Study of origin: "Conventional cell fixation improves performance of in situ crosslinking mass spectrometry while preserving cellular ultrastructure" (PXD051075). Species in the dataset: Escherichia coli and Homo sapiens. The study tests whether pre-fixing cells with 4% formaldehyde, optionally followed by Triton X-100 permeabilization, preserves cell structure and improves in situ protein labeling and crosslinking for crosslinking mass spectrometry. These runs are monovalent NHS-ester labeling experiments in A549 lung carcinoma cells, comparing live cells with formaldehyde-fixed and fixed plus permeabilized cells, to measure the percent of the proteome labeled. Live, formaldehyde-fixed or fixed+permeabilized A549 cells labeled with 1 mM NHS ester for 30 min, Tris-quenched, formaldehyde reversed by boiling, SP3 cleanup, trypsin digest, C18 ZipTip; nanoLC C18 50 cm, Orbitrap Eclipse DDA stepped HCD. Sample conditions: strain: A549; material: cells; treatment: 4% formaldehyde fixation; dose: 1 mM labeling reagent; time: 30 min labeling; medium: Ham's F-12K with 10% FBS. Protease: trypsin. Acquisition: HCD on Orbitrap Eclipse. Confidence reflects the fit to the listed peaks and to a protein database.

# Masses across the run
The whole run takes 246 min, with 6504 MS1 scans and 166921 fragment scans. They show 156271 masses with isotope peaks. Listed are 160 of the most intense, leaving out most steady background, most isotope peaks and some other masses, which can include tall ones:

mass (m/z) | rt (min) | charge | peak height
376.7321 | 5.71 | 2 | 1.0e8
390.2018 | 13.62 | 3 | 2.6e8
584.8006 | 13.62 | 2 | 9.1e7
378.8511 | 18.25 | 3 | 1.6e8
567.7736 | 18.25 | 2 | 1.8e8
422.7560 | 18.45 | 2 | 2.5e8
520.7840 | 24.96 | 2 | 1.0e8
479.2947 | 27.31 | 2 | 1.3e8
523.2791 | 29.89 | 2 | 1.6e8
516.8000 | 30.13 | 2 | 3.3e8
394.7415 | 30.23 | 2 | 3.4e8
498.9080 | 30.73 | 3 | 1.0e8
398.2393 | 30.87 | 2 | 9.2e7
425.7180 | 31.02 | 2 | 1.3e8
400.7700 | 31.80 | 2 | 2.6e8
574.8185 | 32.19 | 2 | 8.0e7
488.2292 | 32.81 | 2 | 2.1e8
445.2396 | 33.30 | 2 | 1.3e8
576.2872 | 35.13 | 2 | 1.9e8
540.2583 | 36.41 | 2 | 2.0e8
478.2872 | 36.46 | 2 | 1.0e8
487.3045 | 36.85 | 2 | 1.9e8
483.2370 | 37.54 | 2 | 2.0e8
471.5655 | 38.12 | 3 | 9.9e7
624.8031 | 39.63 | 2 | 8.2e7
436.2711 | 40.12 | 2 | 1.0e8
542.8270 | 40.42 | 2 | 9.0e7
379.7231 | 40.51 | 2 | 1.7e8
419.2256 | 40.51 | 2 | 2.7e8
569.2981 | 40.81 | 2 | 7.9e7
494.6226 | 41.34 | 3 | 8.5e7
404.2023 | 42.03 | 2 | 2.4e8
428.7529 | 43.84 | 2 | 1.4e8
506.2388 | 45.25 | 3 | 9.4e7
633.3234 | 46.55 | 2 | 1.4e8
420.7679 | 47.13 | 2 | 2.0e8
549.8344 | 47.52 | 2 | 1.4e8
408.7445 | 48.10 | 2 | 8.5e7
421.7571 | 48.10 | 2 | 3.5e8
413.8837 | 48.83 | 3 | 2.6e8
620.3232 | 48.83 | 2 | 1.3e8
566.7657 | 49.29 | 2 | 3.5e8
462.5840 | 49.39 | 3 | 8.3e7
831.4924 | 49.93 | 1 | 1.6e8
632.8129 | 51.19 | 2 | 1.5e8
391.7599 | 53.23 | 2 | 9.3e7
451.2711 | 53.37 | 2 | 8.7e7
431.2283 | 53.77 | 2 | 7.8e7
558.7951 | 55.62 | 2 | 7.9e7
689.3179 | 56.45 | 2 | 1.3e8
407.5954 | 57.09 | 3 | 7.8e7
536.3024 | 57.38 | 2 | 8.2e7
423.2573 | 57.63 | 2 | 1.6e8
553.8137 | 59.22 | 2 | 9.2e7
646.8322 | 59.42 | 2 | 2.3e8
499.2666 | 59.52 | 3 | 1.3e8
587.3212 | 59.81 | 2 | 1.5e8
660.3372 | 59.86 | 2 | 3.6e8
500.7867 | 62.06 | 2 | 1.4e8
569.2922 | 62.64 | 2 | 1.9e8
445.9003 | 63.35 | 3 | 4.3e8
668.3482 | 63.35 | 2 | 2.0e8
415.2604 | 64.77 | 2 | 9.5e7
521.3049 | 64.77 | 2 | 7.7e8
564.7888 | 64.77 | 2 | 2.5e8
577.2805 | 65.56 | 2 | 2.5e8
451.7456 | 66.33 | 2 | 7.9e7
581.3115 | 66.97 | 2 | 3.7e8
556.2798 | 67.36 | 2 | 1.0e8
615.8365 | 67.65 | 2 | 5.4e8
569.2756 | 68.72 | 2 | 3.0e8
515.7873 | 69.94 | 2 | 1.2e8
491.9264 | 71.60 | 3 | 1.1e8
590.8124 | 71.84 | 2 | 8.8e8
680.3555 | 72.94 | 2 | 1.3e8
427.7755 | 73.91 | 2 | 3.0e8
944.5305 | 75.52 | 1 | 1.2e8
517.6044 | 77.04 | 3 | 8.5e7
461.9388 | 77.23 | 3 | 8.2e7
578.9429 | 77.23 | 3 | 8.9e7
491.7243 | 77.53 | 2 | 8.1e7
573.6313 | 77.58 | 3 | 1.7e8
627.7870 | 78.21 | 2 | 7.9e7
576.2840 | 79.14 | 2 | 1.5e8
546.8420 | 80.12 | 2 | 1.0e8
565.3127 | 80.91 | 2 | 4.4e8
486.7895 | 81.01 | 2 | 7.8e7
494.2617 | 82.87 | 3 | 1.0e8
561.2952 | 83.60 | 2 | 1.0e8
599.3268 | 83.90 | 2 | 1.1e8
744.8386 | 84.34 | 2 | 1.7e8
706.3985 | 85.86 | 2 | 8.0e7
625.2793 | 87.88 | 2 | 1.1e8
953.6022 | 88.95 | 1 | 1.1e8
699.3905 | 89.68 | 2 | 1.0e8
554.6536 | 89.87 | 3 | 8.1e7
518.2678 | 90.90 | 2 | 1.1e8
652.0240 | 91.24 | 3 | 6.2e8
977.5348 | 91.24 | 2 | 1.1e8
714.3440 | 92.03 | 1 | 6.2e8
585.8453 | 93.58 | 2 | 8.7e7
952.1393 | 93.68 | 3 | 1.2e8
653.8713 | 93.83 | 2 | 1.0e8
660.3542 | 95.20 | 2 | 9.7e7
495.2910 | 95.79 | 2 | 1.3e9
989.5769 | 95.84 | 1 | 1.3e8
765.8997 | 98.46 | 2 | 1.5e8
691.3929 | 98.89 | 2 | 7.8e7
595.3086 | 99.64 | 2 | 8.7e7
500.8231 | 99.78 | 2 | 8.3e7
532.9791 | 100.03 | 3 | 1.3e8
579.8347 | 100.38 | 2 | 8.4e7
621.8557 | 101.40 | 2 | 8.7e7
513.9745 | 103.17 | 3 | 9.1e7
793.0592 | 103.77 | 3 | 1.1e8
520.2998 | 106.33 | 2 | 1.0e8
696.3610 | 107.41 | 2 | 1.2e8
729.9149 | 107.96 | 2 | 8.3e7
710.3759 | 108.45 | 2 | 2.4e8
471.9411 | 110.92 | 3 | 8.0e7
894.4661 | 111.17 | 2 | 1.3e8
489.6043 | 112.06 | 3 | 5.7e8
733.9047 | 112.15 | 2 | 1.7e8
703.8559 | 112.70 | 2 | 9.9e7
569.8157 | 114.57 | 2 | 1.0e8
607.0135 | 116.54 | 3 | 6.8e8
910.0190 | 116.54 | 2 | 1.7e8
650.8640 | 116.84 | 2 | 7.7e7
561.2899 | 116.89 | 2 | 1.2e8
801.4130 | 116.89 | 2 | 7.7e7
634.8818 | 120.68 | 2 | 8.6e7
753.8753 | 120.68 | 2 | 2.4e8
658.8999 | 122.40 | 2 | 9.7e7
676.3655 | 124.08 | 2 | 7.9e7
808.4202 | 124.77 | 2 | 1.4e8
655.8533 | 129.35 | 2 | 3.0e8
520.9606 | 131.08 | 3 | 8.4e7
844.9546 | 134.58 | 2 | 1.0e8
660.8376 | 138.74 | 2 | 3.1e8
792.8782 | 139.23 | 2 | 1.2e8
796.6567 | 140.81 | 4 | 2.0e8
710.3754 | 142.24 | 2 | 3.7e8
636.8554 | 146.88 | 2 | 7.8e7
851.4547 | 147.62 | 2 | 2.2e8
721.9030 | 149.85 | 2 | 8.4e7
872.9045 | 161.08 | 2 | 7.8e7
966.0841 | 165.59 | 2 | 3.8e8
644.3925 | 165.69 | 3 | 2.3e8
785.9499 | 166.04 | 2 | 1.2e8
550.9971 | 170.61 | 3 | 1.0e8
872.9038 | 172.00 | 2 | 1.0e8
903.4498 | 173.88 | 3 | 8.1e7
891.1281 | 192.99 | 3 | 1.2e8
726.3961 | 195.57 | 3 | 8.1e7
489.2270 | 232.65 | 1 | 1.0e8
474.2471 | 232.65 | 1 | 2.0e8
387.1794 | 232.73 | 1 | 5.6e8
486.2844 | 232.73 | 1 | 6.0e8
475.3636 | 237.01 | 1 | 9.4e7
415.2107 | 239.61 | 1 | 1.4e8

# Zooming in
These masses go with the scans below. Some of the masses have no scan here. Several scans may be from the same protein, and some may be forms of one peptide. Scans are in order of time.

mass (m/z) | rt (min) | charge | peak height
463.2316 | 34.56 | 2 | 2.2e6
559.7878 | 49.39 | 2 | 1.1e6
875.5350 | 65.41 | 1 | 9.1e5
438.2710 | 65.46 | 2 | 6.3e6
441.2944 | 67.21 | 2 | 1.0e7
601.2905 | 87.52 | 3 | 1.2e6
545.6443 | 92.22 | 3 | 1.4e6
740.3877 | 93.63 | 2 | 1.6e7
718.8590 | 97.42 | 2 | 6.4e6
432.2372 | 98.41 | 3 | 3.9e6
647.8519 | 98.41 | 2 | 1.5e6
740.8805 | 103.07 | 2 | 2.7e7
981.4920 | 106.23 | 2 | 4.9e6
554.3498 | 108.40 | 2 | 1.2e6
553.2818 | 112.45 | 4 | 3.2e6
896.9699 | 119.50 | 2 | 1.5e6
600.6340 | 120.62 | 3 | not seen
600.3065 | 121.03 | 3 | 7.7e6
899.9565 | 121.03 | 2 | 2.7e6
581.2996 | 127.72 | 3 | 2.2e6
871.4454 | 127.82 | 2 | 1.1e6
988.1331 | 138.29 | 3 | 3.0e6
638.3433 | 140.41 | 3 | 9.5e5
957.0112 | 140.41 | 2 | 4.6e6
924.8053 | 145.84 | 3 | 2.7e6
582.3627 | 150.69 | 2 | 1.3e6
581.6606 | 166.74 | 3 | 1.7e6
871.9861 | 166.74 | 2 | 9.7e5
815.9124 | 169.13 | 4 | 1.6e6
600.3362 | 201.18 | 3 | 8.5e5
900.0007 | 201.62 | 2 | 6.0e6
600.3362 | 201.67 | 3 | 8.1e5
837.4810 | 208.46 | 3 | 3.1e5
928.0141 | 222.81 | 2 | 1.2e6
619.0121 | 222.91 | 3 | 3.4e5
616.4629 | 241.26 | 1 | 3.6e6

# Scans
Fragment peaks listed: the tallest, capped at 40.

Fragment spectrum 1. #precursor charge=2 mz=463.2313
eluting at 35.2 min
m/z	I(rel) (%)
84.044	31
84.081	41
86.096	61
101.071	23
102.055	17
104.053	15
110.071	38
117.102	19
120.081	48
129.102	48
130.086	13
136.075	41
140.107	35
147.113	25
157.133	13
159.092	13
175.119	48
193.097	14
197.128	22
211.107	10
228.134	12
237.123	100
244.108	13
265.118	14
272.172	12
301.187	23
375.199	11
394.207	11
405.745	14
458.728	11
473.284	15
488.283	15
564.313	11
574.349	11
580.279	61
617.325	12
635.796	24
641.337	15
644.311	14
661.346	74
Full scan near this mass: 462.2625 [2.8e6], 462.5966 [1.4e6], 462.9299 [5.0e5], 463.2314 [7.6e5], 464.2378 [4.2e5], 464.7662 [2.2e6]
Identified fragments: 104.053 Imm-M; 136.075 Imm-Y; 175.119 y1; 237.123 a2; 265.118 b2; 473.284 y4; 644.311 y6-NH3; 661.346 y6
First choice: TYGMGK[Propionyl]GR
How sure: 35%
Close rivals: anything else, probability 65%

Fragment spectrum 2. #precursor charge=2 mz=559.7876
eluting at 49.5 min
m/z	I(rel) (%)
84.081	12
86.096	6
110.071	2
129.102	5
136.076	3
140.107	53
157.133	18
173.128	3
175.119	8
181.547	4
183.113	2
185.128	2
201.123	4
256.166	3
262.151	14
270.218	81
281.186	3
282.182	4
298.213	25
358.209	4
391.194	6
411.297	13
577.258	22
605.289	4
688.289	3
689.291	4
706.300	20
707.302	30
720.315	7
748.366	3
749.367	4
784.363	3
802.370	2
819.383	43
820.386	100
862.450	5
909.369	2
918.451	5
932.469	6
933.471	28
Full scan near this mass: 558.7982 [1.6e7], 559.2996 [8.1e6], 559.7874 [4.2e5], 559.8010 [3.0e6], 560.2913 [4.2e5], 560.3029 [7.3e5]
Identified fragments: 173.128 a2; 175.119 y1; 183.113 b2-H2O; 201.123 b2; 262.151 y2; 282.182 b3-H2O; 391.194 y3; 605.289 y5; 720.315 y6; 819.383 y7; 918.451 y8
First choice: VTVVDVN[Deamidated]ESR
How sure: 98%

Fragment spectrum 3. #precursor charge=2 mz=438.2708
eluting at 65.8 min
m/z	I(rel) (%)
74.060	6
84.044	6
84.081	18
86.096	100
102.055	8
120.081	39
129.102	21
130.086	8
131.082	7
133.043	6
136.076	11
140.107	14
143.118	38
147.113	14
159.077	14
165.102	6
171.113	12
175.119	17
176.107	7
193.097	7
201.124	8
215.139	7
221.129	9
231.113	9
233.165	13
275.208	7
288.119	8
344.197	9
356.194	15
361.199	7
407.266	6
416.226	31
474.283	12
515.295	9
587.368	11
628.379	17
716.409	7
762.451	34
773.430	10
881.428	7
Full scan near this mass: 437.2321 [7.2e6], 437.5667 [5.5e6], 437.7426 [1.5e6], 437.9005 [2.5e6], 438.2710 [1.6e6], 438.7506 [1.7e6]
Identified fragments: 84.081 Imm-K-NH3; 86.096 Imm-L/I; 120.081 Imm-F; 129.102 y1-H2O; 130.086 y1-NH3; 143.118 a2; 147.113 y1; 171.113 b2; 356.194 internal GNK[Propionyl]; 407.266 y3; 762.451 y6
First choice: IGNK[Propionyl]FLK
How sure: 90%

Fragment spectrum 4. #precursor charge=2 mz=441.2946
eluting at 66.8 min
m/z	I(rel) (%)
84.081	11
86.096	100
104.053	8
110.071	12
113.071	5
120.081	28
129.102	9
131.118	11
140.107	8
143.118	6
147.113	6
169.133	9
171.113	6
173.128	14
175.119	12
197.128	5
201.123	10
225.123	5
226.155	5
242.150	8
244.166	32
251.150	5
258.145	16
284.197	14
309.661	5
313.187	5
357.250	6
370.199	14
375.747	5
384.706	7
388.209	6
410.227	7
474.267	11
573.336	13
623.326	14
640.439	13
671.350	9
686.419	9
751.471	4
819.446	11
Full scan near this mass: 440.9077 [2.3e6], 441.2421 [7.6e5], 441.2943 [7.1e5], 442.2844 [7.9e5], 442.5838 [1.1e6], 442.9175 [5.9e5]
Identified fragments: 84.081 Imm-K-NH3; 86.096 Imm-L/I; 129.102 y1-H2O; 147.113 y1; 225.123 b2-NH3; 226.155 y2-H2O; 242.150 b2; 244.166 y2; 357.250 y3; 640.439 y5
First choice: QIK[Propionyl]VIPK
How sure: 90%

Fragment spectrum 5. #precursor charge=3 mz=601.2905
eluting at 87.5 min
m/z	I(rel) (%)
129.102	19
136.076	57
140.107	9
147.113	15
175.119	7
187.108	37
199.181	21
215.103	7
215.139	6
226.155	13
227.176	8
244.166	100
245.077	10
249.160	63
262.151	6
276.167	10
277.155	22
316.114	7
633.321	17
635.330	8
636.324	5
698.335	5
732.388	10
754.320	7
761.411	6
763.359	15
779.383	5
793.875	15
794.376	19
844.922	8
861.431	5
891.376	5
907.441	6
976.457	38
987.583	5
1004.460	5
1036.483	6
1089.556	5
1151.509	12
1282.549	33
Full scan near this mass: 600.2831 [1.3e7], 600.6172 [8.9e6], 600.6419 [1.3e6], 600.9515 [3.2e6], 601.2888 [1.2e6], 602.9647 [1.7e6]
Identified fragments: 129.102 y1-H2O; 136.076 Imm-Y; 147.113 y1; 226.155 y2-H2O; 244.166 y2; 245.077 internal DE; 249.160 a2; 277.155 b2; 763.359 y13^2+
First choice: YLMDEGAHLHIYDPK
How sure: 90%
Probably co-isolated: LIDEVIEDTR [z=2] - 175.119 y1; 227.176 b2; 276.167 y2; 633.321 y5; 732.388 y6; 861.431 y7; 976.457 y8

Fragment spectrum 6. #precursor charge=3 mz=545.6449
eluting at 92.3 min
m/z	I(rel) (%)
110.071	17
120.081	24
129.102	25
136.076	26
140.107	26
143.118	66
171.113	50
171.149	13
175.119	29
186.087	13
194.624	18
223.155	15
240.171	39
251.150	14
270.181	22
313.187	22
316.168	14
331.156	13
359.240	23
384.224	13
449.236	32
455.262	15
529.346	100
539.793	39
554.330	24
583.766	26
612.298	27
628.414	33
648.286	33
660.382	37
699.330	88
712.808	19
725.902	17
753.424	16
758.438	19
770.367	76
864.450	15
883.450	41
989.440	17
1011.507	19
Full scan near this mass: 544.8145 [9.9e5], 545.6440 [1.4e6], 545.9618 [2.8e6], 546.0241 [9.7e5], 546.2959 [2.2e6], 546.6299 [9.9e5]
Identified fragments: 120.081 Imm-F; 175.119 y1; 194.624 y3^2+; 316.168 b2; 539.793 y9^2+; 660.382 y11^2+; 725.902 y12^2+
First choice: K[Propionyl]MLKPAFIFDGRR
How sure: 40%
Close rivals: anything else, probability 60%

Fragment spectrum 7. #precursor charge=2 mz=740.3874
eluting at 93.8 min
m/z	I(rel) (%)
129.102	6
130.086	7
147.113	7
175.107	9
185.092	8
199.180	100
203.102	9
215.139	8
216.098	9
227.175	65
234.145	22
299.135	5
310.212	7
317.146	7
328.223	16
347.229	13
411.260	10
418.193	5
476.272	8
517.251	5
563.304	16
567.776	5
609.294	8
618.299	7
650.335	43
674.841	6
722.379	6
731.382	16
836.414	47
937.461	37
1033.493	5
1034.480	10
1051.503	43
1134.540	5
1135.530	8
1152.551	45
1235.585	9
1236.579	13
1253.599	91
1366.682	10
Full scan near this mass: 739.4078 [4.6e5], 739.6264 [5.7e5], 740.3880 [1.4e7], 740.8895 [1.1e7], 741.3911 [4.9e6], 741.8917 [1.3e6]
Identified fragments: 129.102 y1-H2O; 130.086 y1-NH3; 147.113 y1; 175.107 internal TT-CO; 185.092 internal TT-H2O; 199.180 a2; 203.102 internal TT; 215.139 internal LT; 216.098 internal TN; 227.175 b2; 234.145 y2; 299.135 internal TTN-H2O; 310.212 b3-H2O; 317.146 internal TTN; 328.223 b3; 347.229 y3; 411.260 b4-H2O; 418.193 internal TTNT; 476.272 y4; 517.251 y9-H2O^2+; 563.304 y5; 567.776 y10-H2O^2+; 618.299 y11-H2O^2+; 650.335 y6; 674.841 y12-H2O^2+; 731.382 prec-H2O^2+; 836.414 y7; 937.461 y8; 1033.493 y9-H2O; 1034.480 y9-NH3; 1051.503 y9; 1134.540 y10-H2O; 1135.530 y10-NH3; 1152.551 y10; 1235.585 y11-H2O; 1236.579 y11-NH3; 1253.599 y11; 1366.682 y12
First choice: ILTTNTWSSELSK
How sure: 99%

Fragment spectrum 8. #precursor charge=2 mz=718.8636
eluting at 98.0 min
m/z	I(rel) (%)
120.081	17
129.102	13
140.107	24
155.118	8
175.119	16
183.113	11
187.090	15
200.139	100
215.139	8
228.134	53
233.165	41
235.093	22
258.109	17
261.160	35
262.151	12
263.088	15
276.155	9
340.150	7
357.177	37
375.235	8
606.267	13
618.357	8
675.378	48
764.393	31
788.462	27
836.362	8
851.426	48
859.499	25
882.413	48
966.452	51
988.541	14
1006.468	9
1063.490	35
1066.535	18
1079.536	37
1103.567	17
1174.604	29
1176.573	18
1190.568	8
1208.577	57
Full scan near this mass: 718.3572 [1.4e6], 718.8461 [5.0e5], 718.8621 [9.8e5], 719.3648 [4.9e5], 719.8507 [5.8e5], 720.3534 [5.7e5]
Identified fragments: 175.119 y1; 200.139 a2; 228.134 b2; 262.151 y2; 340.150 b3-NH3; 357.177 b3; 375.235 y3; 764.393 y6; 851.426 y7; 966.452 y8; 1079.536 y9; 1190.568 y10-H2O; 1208.577 y10
First choice: NIEIDSPYEISR with an M+1 precursor
How sure: 90%

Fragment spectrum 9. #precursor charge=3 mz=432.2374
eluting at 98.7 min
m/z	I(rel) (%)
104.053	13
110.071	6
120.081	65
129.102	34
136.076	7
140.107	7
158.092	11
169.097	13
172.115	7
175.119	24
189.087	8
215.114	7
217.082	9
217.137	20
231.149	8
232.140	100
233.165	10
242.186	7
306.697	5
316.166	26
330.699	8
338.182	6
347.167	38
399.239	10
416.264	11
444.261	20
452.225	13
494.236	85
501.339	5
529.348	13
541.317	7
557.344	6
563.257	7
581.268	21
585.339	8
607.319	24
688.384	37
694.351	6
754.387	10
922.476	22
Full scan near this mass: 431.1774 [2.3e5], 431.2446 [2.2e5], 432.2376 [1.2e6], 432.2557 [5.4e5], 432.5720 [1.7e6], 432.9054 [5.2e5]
Identified fragments: 104.053 Imm-M; 120.081 Imm-F; 158.092 y1-NH3; 169.097 internal PA; 175.119 y1; 215.114 y2-NH3; 217.137 a2; 232.140 y2; 242.186 internal LK; 316.166 internal PAF; 347.167 y3; 444.261 internal KPAF; 494.236 y4; 541.317 b5; 607.319 y5; 688.384 b6; 754.387 y6; 922.476 y8
First choice: MLKPAFIFDGR
How sure: 99%

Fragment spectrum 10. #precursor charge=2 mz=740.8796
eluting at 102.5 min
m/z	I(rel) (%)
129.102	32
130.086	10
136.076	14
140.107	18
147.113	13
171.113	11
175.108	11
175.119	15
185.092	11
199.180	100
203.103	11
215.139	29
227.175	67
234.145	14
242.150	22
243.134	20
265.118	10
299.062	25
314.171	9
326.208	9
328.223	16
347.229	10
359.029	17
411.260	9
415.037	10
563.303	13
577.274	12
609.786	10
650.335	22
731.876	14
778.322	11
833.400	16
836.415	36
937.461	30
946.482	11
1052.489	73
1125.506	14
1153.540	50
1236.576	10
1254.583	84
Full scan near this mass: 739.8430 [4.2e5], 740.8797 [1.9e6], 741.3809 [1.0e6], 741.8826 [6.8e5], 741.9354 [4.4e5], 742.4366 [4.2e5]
Compared with scan 7, this peptide measures about 0.98 Da heavier. Shared peaks include that scan's b3, y1, y2, y3, y5, y6, y7 and y8. Shifted by that mass: that scan's y9 to 1052.489, y10 to 1153.540, y11 to 1254.583.
Identified fragments: 129.102 y1-H2O; 130.086 y1-NH3; 147.113 y1; 175.108 internal TT-CO; 185.092 internal TT-H2O; 199.180 a2; 203.103 internal TT; 215.139 internal LT; 227.175 b2; 234.145 y2; 243.134 internal EL; 328.223 b3; 347.229 y3; 411.260 b4-H2O; 563.303 y5; 577.274 y10^2+; 650.335 y6; 731.876 prec-H2O^2+; 836.415 y7; 937.461 y8; 1052.489 y9; 1153.540 y10; 1236.576 y11-H2O; 1254.583 y11
First choice: ILTTN[Deamidated]TWSSELSK
How sure: 99%

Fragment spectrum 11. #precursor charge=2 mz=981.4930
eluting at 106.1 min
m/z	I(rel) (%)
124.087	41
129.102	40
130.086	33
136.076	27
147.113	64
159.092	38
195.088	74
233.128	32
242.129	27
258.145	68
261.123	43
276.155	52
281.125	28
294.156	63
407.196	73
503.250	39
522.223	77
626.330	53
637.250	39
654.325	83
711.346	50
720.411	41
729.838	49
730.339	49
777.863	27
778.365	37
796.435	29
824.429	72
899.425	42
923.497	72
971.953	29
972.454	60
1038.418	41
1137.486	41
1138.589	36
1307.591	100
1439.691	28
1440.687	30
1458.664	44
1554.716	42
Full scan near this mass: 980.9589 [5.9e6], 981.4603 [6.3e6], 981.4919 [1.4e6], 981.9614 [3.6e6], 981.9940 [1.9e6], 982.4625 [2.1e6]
Identified fragments: 129.102 y1-H2O; 130.086 y1-NH3; 147.113 y1; 195.088 b2; 294.156 b3; 720.411 y6; 899.425 b17-H2O^2+
First choice: GHVFEESQVAGTPMFVVK
How sure: 60%
Close rivals: anything else, probability 40%

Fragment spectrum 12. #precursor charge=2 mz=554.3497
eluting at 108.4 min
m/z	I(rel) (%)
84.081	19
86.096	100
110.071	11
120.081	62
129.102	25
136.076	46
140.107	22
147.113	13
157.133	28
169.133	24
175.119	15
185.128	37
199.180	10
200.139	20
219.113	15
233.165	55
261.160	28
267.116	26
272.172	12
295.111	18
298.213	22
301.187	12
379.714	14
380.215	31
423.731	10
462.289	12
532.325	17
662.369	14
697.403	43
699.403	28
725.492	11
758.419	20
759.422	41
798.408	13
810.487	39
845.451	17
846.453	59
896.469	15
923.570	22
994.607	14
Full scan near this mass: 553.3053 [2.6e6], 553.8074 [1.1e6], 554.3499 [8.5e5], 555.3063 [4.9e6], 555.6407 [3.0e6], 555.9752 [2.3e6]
Identified fragments: 84.081 Imm-K-NH3; 86.096 Imm-L/I; 120.081 Imm-F; 129.102 y1-H2O; 147.113 y1; 157.133 a2; 185.128 b2; 298.213 b3; 462.289 y8^2+; 697.403 y6; 810.487 y7; 923.570 y8; 994.607 y9
First choice: IAILGFAFKK
How sure: 99%

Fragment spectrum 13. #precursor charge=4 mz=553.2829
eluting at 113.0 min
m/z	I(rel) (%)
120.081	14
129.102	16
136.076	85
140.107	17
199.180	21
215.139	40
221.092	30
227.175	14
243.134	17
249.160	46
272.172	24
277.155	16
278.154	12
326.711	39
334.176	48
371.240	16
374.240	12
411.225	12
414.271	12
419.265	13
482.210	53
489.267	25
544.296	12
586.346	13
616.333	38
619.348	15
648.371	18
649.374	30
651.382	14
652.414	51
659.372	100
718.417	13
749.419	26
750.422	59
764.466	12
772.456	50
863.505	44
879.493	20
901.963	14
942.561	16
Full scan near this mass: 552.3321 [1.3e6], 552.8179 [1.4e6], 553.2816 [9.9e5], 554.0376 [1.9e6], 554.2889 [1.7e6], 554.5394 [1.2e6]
Identified fragments: 136.076 Imm-Y; 249.160 a2; 272.172 y2; 277.155 b2; 326.711 y5^2+; 371.240 y3; 652.414 y5; 901.963 y15^2+
First choice: YLMDEGAHLHIYDPK[Propionyl]VPR
How sure: 40%
Close rivals: anything else, probability 60%

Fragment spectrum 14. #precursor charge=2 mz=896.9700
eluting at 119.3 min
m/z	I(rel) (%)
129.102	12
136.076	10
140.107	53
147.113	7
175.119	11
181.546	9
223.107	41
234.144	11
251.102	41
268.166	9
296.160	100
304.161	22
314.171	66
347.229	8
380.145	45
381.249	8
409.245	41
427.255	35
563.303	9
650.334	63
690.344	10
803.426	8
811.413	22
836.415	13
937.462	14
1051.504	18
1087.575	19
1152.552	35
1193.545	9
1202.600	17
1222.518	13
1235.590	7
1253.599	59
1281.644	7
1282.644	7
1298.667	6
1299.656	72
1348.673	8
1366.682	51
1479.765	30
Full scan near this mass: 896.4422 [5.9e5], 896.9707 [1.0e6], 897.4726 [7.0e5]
Against scan 7, the neutral mass is about 313.17 Da heavier. Shared peaks include that scan's y5, y6, y7, y8, y9, y10, y11 and y12.
Identified fragments: 129.102 y1-H2O; 147.113 y1; 234.144 y2; 296.160 b2-H2O; 314.171 b2; 347.229 y3; 409.245 b3-H2O; 427.255 b3; 563.303 y5; 650.334 y6; 836.415 y7; 937.462 y8; 1051.504 y9; 1152.552 y10; 1235.590 y11-H2O; 1253.599 y11; 1299.656 b11-H2O; 1348.673 y12-H2O; 1366.682 y12; 1479.765 y13
First choice: EK[Propionyl]ILTTNTWSSELSK
How sure: 90%

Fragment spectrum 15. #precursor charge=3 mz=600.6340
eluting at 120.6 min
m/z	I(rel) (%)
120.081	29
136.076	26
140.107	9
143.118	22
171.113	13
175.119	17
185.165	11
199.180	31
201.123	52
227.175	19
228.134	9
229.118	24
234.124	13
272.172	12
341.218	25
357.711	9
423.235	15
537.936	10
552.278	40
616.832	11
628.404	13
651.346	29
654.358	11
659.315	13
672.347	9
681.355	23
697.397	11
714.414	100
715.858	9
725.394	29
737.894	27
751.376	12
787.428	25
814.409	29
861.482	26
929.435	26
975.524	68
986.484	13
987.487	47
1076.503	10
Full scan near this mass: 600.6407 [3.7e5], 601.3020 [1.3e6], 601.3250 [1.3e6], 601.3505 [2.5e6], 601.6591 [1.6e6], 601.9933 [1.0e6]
Identified fragments: -
First choice: unknown

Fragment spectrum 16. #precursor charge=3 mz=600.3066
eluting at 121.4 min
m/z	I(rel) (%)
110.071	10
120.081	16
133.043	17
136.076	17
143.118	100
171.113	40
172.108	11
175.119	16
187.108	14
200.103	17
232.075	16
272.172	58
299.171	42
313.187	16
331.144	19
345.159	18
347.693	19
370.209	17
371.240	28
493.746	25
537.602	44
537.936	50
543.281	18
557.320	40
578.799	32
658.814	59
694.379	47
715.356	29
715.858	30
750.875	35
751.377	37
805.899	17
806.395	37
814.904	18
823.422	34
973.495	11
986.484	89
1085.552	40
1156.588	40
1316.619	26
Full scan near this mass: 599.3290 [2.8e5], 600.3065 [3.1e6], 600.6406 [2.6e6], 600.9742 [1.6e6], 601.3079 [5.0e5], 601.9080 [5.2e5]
Identified fragments: 110.071 Imm-H; 133.043 Imm-C(cam); 136.076 Imm-Y; 143.118 a2; 171.113 b2; 172.108 internal QA-CO; 175.119 y1; 200.103 internal QA; 232.075 internal C[Carbamidomethyl]A; 272.172 y2; 299.171 b3; 313.187 internal QAL; 331.144 internal C[Carbamidomethyl]AV; 345.159 internal ALC[Carbamidomethyl]; 347.693 y5^2+; 370.209 b4; 371.240 y3; 493.746 y7^2+; 543.281 y8^2+; 557.320 y4; 578.799 y9^2+; 658.814 y10^2+; 694.379 y5; 715.356 y11^2+; 715.858 y11^2+ M+1; 750.875 y12^2+; 751.377 y12^2+ M+1; 805.899 y13-H2O^2+; 806.395 y6-NH3; 814.904 y13^2+; 823.422 y6; 986.484 y7; 1085.552 y8; 1156.588 y9; 1316.619 y10
First choice: AVQALC[Carbamidomethyl]AVYEHWVPR
How sure: 99%

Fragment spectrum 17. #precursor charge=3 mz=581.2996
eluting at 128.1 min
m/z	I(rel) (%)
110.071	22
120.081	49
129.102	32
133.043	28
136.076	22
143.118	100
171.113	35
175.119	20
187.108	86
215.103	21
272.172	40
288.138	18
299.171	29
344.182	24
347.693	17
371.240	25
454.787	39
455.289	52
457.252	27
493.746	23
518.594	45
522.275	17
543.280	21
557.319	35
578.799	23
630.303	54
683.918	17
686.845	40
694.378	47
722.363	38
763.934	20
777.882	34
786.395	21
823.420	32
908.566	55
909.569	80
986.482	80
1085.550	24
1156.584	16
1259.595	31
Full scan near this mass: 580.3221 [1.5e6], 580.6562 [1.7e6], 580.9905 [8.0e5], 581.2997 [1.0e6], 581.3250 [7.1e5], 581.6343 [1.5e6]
Against scan 16, this peptide measures about 57.02 Da lighter. Shared peaks include scan 16's y5^2+, y6, y7, y7^2+, y8, y8^2+, y9 and y9^2+. Moved by the same mass, divided by the ion's charge: scan 16's y10 to 1259.595, y10^2+ to 630.303, y11^2+ to 686.845, y12^2+ to 722.363, y13^2+ to 786.395.
Identified fragments: 110.071 Imm-H; 136.076 Imm-Y; 143.118 a2; 171.113 b2; 175.119 y1; 272.172 y2; 288.138 internal ALC; 299.171 b3; 347.693 y5^2+; 371.240 y3; 493.746 y7^2+; 543.280 y8^2+; 557.319 y4; 578.799 y9^2+; 630.303 y10^2+; 686.845 y11^2+; 694.378 y5; 722.363 y12^2+; 777.882 y13-NH3^2+; 786.395 y13^2+; 823.420 y6; 986.482 y7; 1085.550 y8; 1156.584 y9; 1259.595 y10
First choice: AVQALCAVYEHWVPR
How sure: 99%

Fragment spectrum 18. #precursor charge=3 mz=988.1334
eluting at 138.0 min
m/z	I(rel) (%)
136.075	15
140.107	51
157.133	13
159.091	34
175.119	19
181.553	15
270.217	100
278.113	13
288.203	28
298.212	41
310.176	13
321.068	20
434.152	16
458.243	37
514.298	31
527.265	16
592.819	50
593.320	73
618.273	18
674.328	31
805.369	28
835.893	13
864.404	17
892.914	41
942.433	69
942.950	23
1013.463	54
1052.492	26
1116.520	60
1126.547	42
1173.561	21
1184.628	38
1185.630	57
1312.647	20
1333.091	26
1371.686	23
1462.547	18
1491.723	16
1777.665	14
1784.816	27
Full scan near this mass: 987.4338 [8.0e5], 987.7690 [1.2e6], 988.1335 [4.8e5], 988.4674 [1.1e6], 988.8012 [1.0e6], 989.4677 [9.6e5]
Identified fragments: 136.075 Imm-Y; 157.133 a1; 175.119 y1; 270.217 a2; 288.203 y2; 298.212 b2; 321.068 internal C[Carbamidomethyl]C[Carbamidomethyl]; 434.152 internal IC[Carbamidomethyl]C[Carbamidomethyl]; 458.243 b3; 514.298 y4; 618.273 b4; 674.328 y5; 805.369 y6; 835.893 y14^2+; 864.404 y15^2+; 892.914 y16^2+; 942.433 y7; 1013.463 y8; 1052.492 y19^2+; 1116.520 y21^2+; 1126.547 y9; 1312.647 y11; 1333.091 y24^2+; 1784.816 y16
First choice: K[Propionyl]IC[Carbamidomethyl]C[Carbamidomethyl]IGAGYVGGPTC[Carbamidomethyl]SVIAHMC[Carbamidomethyl]PEIR
How sure: 85%
Close rivals: anything else, probability 15%

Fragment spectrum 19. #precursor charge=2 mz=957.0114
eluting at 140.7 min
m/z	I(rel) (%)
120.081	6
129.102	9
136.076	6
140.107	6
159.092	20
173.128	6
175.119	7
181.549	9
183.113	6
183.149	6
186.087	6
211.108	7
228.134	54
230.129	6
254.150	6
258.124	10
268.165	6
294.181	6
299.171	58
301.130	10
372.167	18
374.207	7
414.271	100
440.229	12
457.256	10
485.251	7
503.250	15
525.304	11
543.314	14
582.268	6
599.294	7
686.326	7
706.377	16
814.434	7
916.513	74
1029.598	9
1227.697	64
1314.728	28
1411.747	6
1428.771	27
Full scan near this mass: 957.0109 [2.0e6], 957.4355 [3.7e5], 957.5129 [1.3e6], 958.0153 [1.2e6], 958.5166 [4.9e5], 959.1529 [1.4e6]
Identified fragments: 129.102 y1-H2O; 136.076 Imm-Y; 159.092 Imm-W; 186.087 internal NA; 211.108 b2-NH3; 228.134 b2; 230.129 internal AW-CO; 258.124 internal AW; 268.165 internal PGL; 299.171 b3; 301.130 internal WN; 372.167 internal NAW; 374.207 internal PIY; 414.271 y4; 457.256 a4; 485.251 b4; 503.250 internal PIYE; 525.304 y5-H2O; 543.314 y5; 582.268 b5-NH3; 599.294 b5; 686.326 b6; 706.377 y6; 916.513 y8; 1029.598 y9; 1227.697 y11; 1314.728 y12; 1411.747 y13-NH3; 1428.771 y13
First choice: INAWNSPTLPIYEPGLK
How sure: 99%

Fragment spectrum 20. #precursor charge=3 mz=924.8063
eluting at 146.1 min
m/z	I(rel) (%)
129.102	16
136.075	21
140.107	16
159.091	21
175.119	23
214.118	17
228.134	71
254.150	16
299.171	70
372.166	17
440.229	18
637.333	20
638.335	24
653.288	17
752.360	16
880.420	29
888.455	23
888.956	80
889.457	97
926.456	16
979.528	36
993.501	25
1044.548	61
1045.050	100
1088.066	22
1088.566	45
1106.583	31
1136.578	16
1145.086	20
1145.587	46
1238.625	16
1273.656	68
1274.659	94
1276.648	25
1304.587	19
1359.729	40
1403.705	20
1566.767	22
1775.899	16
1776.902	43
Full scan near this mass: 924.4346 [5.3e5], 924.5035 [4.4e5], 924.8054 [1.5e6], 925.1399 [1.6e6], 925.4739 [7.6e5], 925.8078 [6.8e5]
Against scan 19, this peptide measures about 859.39 Da heavier. Shared peaks include scan 19's b2 and b3. Moved by the same mass: scan 19's y4 to 1273.656 (y11 here), y8 to 1775.899 (y15 here).
Identified fragments: 136.075 Imm-Y; 159.091 Imm-W; 175.119 y1; 228.134 b2; 299.171 b3; 372.166 internal NAW; 637.333 y11^2+; 888.455 y15^2+; 1273.656 y11; 1274.659 y11 M+1; 1775.899 y15
First choice: INAWNSPTLPIYEPGLKEVVESC[Carbamidomethyl]R
How sure: 60%
Close rivals: anything else, probability 40%

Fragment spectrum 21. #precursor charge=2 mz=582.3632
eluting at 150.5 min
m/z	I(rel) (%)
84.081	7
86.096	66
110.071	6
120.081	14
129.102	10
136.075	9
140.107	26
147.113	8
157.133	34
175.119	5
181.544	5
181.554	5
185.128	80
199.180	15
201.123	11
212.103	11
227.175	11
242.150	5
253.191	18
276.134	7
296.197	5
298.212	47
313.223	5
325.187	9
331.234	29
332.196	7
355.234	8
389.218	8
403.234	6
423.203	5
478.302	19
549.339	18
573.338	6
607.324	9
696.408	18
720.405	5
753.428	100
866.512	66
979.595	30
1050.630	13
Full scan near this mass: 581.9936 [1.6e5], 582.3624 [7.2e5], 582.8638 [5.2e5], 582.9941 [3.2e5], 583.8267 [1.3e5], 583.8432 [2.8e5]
Against scan 12, the neutral mass is about 56.03 Da heavier. Shared peaks include scan 12's b2, b3 and y1. Moved by the same mass: scan 12's y6 to 753.428, y7 to 866.512, y8 to 979.595, y9 to 1050.630.
Identified fragments: 84.081 Imm-K-NH3; 86.096 Imm-L/I; 120.081 Imm-F; 129.102 y1-H2O; 147.113 y1; 157.133 a2; 185.128 b2; 199.180 internal IL-CO; 227.175 internal IL; 276.134 internal GFA; 298.212 b3; 313.223 y2-H2O; 331.234 y2; 332.196 internal FK[Propionyl]; 355.234 internal AILG; 389.218 internal LGFA; 403.234 internal AFK[Propionyl]; 423.203 internal GFAF; 478.302 y3; 549.339 y4; 696.408 y5; 753.428 y6; 866.512 y7; 979.595 y8; 1050.630 y9
First choice: IAILGFAFK[Propionyl]K
How sure: 90%

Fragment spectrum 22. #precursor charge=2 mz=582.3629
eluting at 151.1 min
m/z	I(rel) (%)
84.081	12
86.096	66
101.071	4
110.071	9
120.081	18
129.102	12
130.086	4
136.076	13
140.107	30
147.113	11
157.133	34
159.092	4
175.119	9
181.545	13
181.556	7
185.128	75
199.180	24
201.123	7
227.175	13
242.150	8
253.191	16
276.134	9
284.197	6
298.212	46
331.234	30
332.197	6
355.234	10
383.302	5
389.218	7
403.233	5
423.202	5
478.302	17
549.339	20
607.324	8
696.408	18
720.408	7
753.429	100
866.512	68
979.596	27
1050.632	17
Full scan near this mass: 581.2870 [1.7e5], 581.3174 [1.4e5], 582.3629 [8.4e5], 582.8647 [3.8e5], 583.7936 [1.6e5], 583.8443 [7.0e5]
Same precursor as scan 21. Shared peaks include that scan's y2, y3, y4, y5, y6, y7, y8 and y9.
Identified fragments: 84.081 Imm-K-NH3; 86.096 Imm-L/I; 120.081 Imm-F; 129.102 y1-H2O; 130.086 y1-NH3; 147.113 y1; 157.133 a2; 185.128 b2; 199.180 internal IL-CO; 227.175 internal IL; 276.134 internal GFA; 284.197 internal ILG; 298.212 b3; 331.234 y2; 332.197 internal FK[Propionyl]; 355.234 internal AILG; 389.218 internal LGFA; 403.233 internal AFK[Propionyl]; 423.202 internal GFAF; 478.302 y3; 549.339 y4; 696.408 y5; 753.429 y6; 866.512 y7; 979.596 y8; 1050.632 y9
First choice: IAILGFAFK[Propionyl]K
How sure: 90%

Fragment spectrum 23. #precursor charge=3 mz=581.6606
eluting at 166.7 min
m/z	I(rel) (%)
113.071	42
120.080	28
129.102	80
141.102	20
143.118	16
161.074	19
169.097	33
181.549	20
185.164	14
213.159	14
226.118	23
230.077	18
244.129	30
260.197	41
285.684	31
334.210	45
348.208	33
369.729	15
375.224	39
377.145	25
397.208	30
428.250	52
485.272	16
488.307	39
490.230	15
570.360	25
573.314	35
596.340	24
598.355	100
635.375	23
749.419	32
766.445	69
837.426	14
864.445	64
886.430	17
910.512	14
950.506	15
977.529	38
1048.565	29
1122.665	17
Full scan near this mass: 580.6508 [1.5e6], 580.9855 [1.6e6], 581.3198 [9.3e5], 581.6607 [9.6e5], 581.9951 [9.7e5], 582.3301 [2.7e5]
Identified fragments: 120.080 Imm-F; 141.102 b3-H2O^2+; 143.118 a2; 169.097 internal PA; 230.077 internal DN; 244.129 internal DK; 260.197 y2; 348.208 b7^2+; 375.224 y3; 377.145 internal DNF; 397.208 internal EGIP; 428.250 b4; 485.272 b5; 488.307 y4; 490.230 internal LDNF; 570.360 a6; 573.314 y10^2+; 598.355 b6; 635.375 y5; 749.419 y6; 766.445 b8; 864.445 y7; 977.529 y8; 1048.565 y9
First choice: GLKEGIPALDNFLDKL
How sure: 99%

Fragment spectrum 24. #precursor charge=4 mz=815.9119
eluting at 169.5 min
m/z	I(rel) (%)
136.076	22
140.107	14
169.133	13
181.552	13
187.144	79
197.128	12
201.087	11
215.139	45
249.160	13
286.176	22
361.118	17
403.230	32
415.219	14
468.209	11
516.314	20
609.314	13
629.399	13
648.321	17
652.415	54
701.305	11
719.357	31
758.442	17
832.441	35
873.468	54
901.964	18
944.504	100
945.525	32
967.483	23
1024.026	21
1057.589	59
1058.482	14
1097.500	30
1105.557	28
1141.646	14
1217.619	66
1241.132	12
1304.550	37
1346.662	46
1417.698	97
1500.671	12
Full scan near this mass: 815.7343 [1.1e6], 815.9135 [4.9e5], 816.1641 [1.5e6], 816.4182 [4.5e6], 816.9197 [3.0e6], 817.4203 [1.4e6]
Identified fragments: 136.076 Imm-Y; 652.415 y5; 901.964 y15^2+; 967.483 y16^2+; 1024.026 y17^2+; 1105.557 y18^2+; 1241.132 y20^2+
First choice: ESSSIYISK[Propionyl]YLMDEGAHLHIYDPK[Propionyl]VPR
How sure: 35%
Close rivals: anything else, probability 65%

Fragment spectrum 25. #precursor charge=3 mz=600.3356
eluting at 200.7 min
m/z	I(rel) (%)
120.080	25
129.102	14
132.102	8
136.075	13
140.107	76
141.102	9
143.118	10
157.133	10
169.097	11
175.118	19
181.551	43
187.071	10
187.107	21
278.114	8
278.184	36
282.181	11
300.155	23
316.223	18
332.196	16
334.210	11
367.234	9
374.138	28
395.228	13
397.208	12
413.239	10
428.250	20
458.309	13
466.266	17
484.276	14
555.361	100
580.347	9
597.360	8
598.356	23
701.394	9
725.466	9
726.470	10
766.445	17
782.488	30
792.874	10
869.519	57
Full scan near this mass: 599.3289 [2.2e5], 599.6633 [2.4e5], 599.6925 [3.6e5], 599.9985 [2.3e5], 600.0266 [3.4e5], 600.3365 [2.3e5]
Identified fragments: 120.080 Imm-F; 132.102 y1; 141.102 b3-H2O^2+; 143.118 a2; 282.181 b3-NH3; 316.223 y2; 413.239 y3-H2O; 428.250 b4; 580.347 b6-H2O; 598.356 b6; 766.445 b8
First choice: GLKEGIPALDNFLDK[Propionyl]L
How sure: 40%
Close rivals: anything else, probability 60%

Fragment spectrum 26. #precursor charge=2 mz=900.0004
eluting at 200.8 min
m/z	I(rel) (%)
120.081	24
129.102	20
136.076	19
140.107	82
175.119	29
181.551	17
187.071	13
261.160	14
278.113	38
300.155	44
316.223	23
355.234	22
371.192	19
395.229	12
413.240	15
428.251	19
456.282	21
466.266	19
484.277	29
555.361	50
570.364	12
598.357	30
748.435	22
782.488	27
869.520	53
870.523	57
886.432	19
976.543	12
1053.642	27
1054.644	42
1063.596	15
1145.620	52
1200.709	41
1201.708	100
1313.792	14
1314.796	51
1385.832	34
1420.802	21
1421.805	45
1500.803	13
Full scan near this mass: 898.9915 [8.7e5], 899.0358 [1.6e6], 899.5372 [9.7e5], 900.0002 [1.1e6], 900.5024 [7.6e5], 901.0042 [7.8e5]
Identified fragments: 120.081 Imm-F; 316.223 y2; 413.240 y3-H2O; 428.251 b4; 570.364 a6; 598.357 b6; 748.435 b8-H2O; 976.543 b10-H2O; 1500.803 y13
First choice: GLKEGIPALDNFLDK[Propionyl]L
How sure: 40%
Close rivals: anything else, probability 60%

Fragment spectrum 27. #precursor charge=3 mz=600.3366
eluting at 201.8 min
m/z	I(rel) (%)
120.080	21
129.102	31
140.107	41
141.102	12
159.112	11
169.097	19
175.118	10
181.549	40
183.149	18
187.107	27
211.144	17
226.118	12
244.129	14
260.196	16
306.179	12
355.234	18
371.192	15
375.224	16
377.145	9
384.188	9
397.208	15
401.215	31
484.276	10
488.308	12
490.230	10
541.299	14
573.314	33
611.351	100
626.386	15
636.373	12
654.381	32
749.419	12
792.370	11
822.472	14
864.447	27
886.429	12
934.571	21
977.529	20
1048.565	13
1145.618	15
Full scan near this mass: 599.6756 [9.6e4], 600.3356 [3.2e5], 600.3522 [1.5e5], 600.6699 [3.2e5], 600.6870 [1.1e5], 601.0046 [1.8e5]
Against scan 23, this peptide measures about 56.03 Da heavier. Shared peaks include that scan's y2, y3, y4, y6, y7, y8, y9 and y10^2+. Shifted by that mass: scan 23's b4 to 484.276, b5 to 541.299, b6 to 654.381, b8 to 822.472.
Identified fragments: 120.080 Imm-F; 260.196 y2; 355.234 b3; 371.192 internal K[Propionyl]EG; 375.224 y3; 377.145 internal DNF; 397.208 internal EGIP; 484.276 b4; 488.308 y4; 490.230 internal LDNF; 541.299 b5; 573.314 y10^2+; 626.386 a6; 636.373 b6-H2O; 654.381 b6; 749.419 y6; 822.472 b8; 864.447 y7; 977.529 y8; 1048.565 y9; 1145.618 y10
First choice: GLK[Propionyl]EGIPALDNFLDKL
How sure: 85%
Close rivals: anything else, probability 15%

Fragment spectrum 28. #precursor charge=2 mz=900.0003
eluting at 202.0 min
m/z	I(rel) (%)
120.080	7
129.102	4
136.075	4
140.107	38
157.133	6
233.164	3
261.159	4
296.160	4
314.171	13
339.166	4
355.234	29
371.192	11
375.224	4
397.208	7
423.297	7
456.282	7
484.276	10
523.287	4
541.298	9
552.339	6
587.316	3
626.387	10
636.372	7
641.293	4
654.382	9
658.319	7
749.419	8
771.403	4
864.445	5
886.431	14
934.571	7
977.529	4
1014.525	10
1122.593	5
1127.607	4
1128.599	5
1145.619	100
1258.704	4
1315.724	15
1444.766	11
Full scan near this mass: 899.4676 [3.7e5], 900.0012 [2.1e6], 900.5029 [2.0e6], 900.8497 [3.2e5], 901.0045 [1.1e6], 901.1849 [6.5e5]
Same neutral mass as scan 27, at another charge and at about the same time. Recurring here: scan 27's b4, b5, b6, y3, y6, y7, y8 and y10.
Identified fragments: 120.080 Imm-F; 233.164 internal FL-CO; 261.159 internal FL; 296.160 internal K[Propionyl]E-H2O; 314.171 internal K[Propionyl]E; 355.234 b3; 371.192 internal K[Propionyl]EG; 375.224 y3; 397.208 internal EGIP; 456.282 a4; 484.276 b4; 523.287 b5-H2O; 541.298 b5; 626.387 a6; 636.372 b6-H2O; 654.382 b6; 658.319 internal PALDNF; 749.419 y6; 864.445 y7; 977.529 y8; 1127.607 y10-H2O; 1128.599 y10-NH3; 1145.619 y10; 1258.704 y11; 1315.724 y12; 1444.766 y13
First choice: GLK[Propionyl]EGIPALDNFLDKL
How sure: 90%

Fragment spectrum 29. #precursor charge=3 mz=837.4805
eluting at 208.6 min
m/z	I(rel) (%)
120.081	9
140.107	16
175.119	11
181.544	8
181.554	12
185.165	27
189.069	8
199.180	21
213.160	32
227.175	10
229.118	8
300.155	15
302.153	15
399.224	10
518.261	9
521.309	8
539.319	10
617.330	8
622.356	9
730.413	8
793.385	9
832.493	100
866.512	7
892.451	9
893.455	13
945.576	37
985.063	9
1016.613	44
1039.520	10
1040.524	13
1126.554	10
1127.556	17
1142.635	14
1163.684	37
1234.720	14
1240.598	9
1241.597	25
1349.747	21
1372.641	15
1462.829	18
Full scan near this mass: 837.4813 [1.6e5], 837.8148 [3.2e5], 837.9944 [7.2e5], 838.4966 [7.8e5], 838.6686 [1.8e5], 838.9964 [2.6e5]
Identified fragments: 120.081 Imm-F; 199.180 a2; 227.175 b2; 866.512 y8; 985.063 y17^2+; 1142.635 y20^2+
First choice: IIDSLFNTVTDK[Propionyl]KIAILGFAFK
How sure: 15%
Close rivals: IIDSLFNTVTDKK[Propionyl]IAILGFAFK, probability 10%; IIDSLFNTVTDKKIAILGFAFK[Propionyl], probability 5%; anything else, probability 70%
The peaks do not settle the modification site.

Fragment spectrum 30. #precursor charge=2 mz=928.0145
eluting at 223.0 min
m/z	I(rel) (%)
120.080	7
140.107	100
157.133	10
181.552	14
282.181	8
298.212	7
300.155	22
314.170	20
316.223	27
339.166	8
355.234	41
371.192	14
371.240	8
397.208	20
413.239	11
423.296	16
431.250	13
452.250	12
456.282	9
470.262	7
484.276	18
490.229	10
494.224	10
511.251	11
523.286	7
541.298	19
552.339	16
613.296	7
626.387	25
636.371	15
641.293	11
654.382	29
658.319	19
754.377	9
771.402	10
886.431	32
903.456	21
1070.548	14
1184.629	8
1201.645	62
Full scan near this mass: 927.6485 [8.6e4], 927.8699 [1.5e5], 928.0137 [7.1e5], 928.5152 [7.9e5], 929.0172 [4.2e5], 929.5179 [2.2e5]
Identified fragments: 120.080 Imm-F; 282.181 internal IPA; 298.212 y2-H2O; 300.155 internal EGI; 316.223 y2; 355.234 b3; 371.192 internal K[Propionyl]EG; 397.208 internal EGIP; 413.239 y3-H2O; 431.250 y3; 456.282 a4; 484.276 b4; 490.229 internal LDNF; 511.251 internal PALDN; 523.286 b5-H2O; 541.298 b5; 626.387 a6; 636.371 b6-H2O; 654.382 b6; 658.319 internal PALDNF; 1184.629 y10-NH3; 1201.645 y10
First choice: GLK[Propionyl]EGIPALDNFLDK[Propionyl]L
How sure: 40%
Close rivals: anything else, probability 60%

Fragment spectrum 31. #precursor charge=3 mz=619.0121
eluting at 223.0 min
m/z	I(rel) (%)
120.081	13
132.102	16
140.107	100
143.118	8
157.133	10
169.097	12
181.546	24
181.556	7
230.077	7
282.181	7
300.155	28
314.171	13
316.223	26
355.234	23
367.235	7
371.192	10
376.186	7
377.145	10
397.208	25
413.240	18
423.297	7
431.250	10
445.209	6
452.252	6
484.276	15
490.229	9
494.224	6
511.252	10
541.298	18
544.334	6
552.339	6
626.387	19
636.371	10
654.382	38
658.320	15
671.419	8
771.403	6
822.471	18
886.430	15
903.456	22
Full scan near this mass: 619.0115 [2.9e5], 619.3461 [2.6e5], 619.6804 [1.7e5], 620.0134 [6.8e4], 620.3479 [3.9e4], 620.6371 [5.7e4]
Against scan 27, the neutral mass is about 56.03 Da heavier. The peaks in common include scan 27's b3, b4, b5, b6 and b8. Moved by the same mass: that scan's y2 to 316.223, y3 to 431.250, y4 to 544.334.
Identified fragments: 120.081 Imm-F; 132.102 y1; 143.118 a2; 282.181 internal IPA; 300.155 internal EGI; 316.223 y2; 355.234 b3; 371.192 internal K[Propionyl]EG; 376.186 internal FLD; 377.145 internal DNF; 397.208 internal EGIP; 413.240 y3-H2O; 431.250 y3; 484.276 b4; 490.229 internal LDNF; 511.252 internal PALDN; 541.298 b5; 544.334 y4; 626.387 a6; 636.371 b6-H2O; 654.382 b6; 658.320 internal PALDNF; 822.471 b8
First choice: GLK[Propionyl]EGIPALDNFLDK[Propionyl]L
How sure: 90%

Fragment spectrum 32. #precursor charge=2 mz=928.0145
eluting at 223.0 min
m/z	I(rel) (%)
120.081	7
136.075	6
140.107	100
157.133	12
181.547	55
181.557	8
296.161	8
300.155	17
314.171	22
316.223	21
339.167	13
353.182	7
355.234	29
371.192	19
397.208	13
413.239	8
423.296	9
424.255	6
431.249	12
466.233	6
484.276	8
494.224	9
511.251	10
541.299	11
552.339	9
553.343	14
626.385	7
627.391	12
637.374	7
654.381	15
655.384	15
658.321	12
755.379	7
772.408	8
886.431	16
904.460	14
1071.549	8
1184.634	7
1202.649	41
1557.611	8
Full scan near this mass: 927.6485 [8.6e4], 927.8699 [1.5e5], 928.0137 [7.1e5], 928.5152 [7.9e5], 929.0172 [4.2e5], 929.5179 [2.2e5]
Identified fragments: 120.081 Imm-F; 316.223 y2; 355.234 b3; 413.239 y3-H2O; 431.249 y3; 484.276 b4; 541.299 b5; 626.385 a6; 654.381 b6
First choice: GLK[Propionyl]EGIPALDNFLDK[Propionyl]L
How sure: 40%
Close rivals: anything else, probability 60%

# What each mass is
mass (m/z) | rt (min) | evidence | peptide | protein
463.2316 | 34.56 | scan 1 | TYGMGK[Propionyl]GR (only a guess) | UGDH, if the peptide is right
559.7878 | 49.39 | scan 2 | VTVVDVN[Deamidated]ESR | UGDH
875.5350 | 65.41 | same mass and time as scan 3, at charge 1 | IGNK[Propionyl]FLK | UGDH
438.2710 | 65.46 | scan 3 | IGNK[Propionyl]FLK | UGDH
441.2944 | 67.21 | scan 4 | QIK[Propionyl]VIPK | PABPN1 (or a close relative)
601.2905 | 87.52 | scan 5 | YLMDEGAHLHIYDPK | UGDH
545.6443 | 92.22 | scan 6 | K[Propionyl]MLKPAFIFDGRR (only a guess) | UGDH, if the peptide is right
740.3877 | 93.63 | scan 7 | ILTTNTWSSELSK | UGDH
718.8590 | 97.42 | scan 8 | NIEIDSPYEISR with an M+1 precursor | RPN1
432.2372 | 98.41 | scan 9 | MLKPAFIFDGR | UGDH
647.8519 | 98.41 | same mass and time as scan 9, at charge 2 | MLKPAFIFDGR | UGDH
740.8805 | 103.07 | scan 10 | ILTTN[Deamidated]TWSSELSK | UGDH
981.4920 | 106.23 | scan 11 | GHVFEESQVAGTPMFVVK (uncertain) | EEF2, if the peptide is right
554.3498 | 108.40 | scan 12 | IAILGFAFKK | UGDH
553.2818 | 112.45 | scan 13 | YLMDEGAHLHIYDPK[Propionyl]VPR (only a guess) | UGDH, if the peptide is right
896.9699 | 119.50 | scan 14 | EK[Propionyl]ILTTNTWSSELSK | UGDH
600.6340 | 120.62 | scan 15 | no label | -
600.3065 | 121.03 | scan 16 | AVQALC[Carbamidomethyl]AVYEHWVPR | UGDH
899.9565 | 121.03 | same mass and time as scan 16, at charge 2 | AVQALC[Carbamidomethyl]AVYEHWVPR | UGDH
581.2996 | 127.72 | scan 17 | AVQALCAVYEHWVPR | UGDH
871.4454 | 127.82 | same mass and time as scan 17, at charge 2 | AVQALCAVYEHWVPR | UGDH
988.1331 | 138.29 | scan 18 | K[Propionyl]IC[Carbamidomethyl]C[Carbamidomethyl]IGAGYVGGPTC[Carbamidomethyl]SVIAHMC[Carbamidomethyl]PEIR | UGDH
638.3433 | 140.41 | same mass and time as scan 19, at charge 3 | INAWNSPTLPIYEPGLK | UGDH
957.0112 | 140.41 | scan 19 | INAWNSPTLPIYEPGLK | UGDH
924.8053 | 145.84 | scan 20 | INAWNSPTLPIYEPGLKEVVESC[Carbamidomethyl]R (uncertain) | UGDH, if the peptide is right
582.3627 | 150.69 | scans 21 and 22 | IAILGFAFK[Propionyl]K | UGDH
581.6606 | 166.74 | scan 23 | GLKEGIPALDNFLDKL | EEF2
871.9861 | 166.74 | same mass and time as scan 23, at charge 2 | GLKEGIPALDNFLDKL | EEF2
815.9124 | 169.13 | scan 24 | ESSSIYISK[Propionyl]YLMDEGAHLHIYDPK[Propionyl]VPR (only a guess) | UGDH, if the peptide is right
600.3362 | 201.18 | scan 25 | GLKEGIPALDNFLDK[Propionyl]L (only a guess) | EEF2, if the peptide is right
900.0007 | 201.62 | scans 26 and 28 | GLK[Propionyl]EGIPALDNFLDKL | EEF2
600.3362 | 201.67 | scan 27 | GLK[Propionyl]EGIPALDNFLDKL | EEF2
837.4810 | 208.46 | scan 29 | IIDSLFNTVTDK[Propionyl]KIAILGFAFK (only a guess) | UGDH, if the peptide is right
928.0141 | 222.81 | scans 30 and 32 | GLK[Propionyl]EGIPALDNFLDK[Propionyl]L (only a guess) | EEF2, if the peptide is right
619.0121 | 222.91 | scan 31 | GLK[Propionyl]EGIPALDNFLDK[Propionyl]L | EEF2
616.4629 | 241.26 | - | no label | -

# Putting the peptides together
- Scans 2, 3, 5, 7, 9, 10, 12, 14, 16, 17, 18, 19, 21 and 22: 10 peptides of UDP-glucose 6-dehydrogenase (UGDH, O60701). These scans cover residues 6-58, 191-220, 261-267, 331-340, 356-370 and 432-442 of its 494 residues. Scans 1, 6, 13, 20, 24 and 29 may belong here too.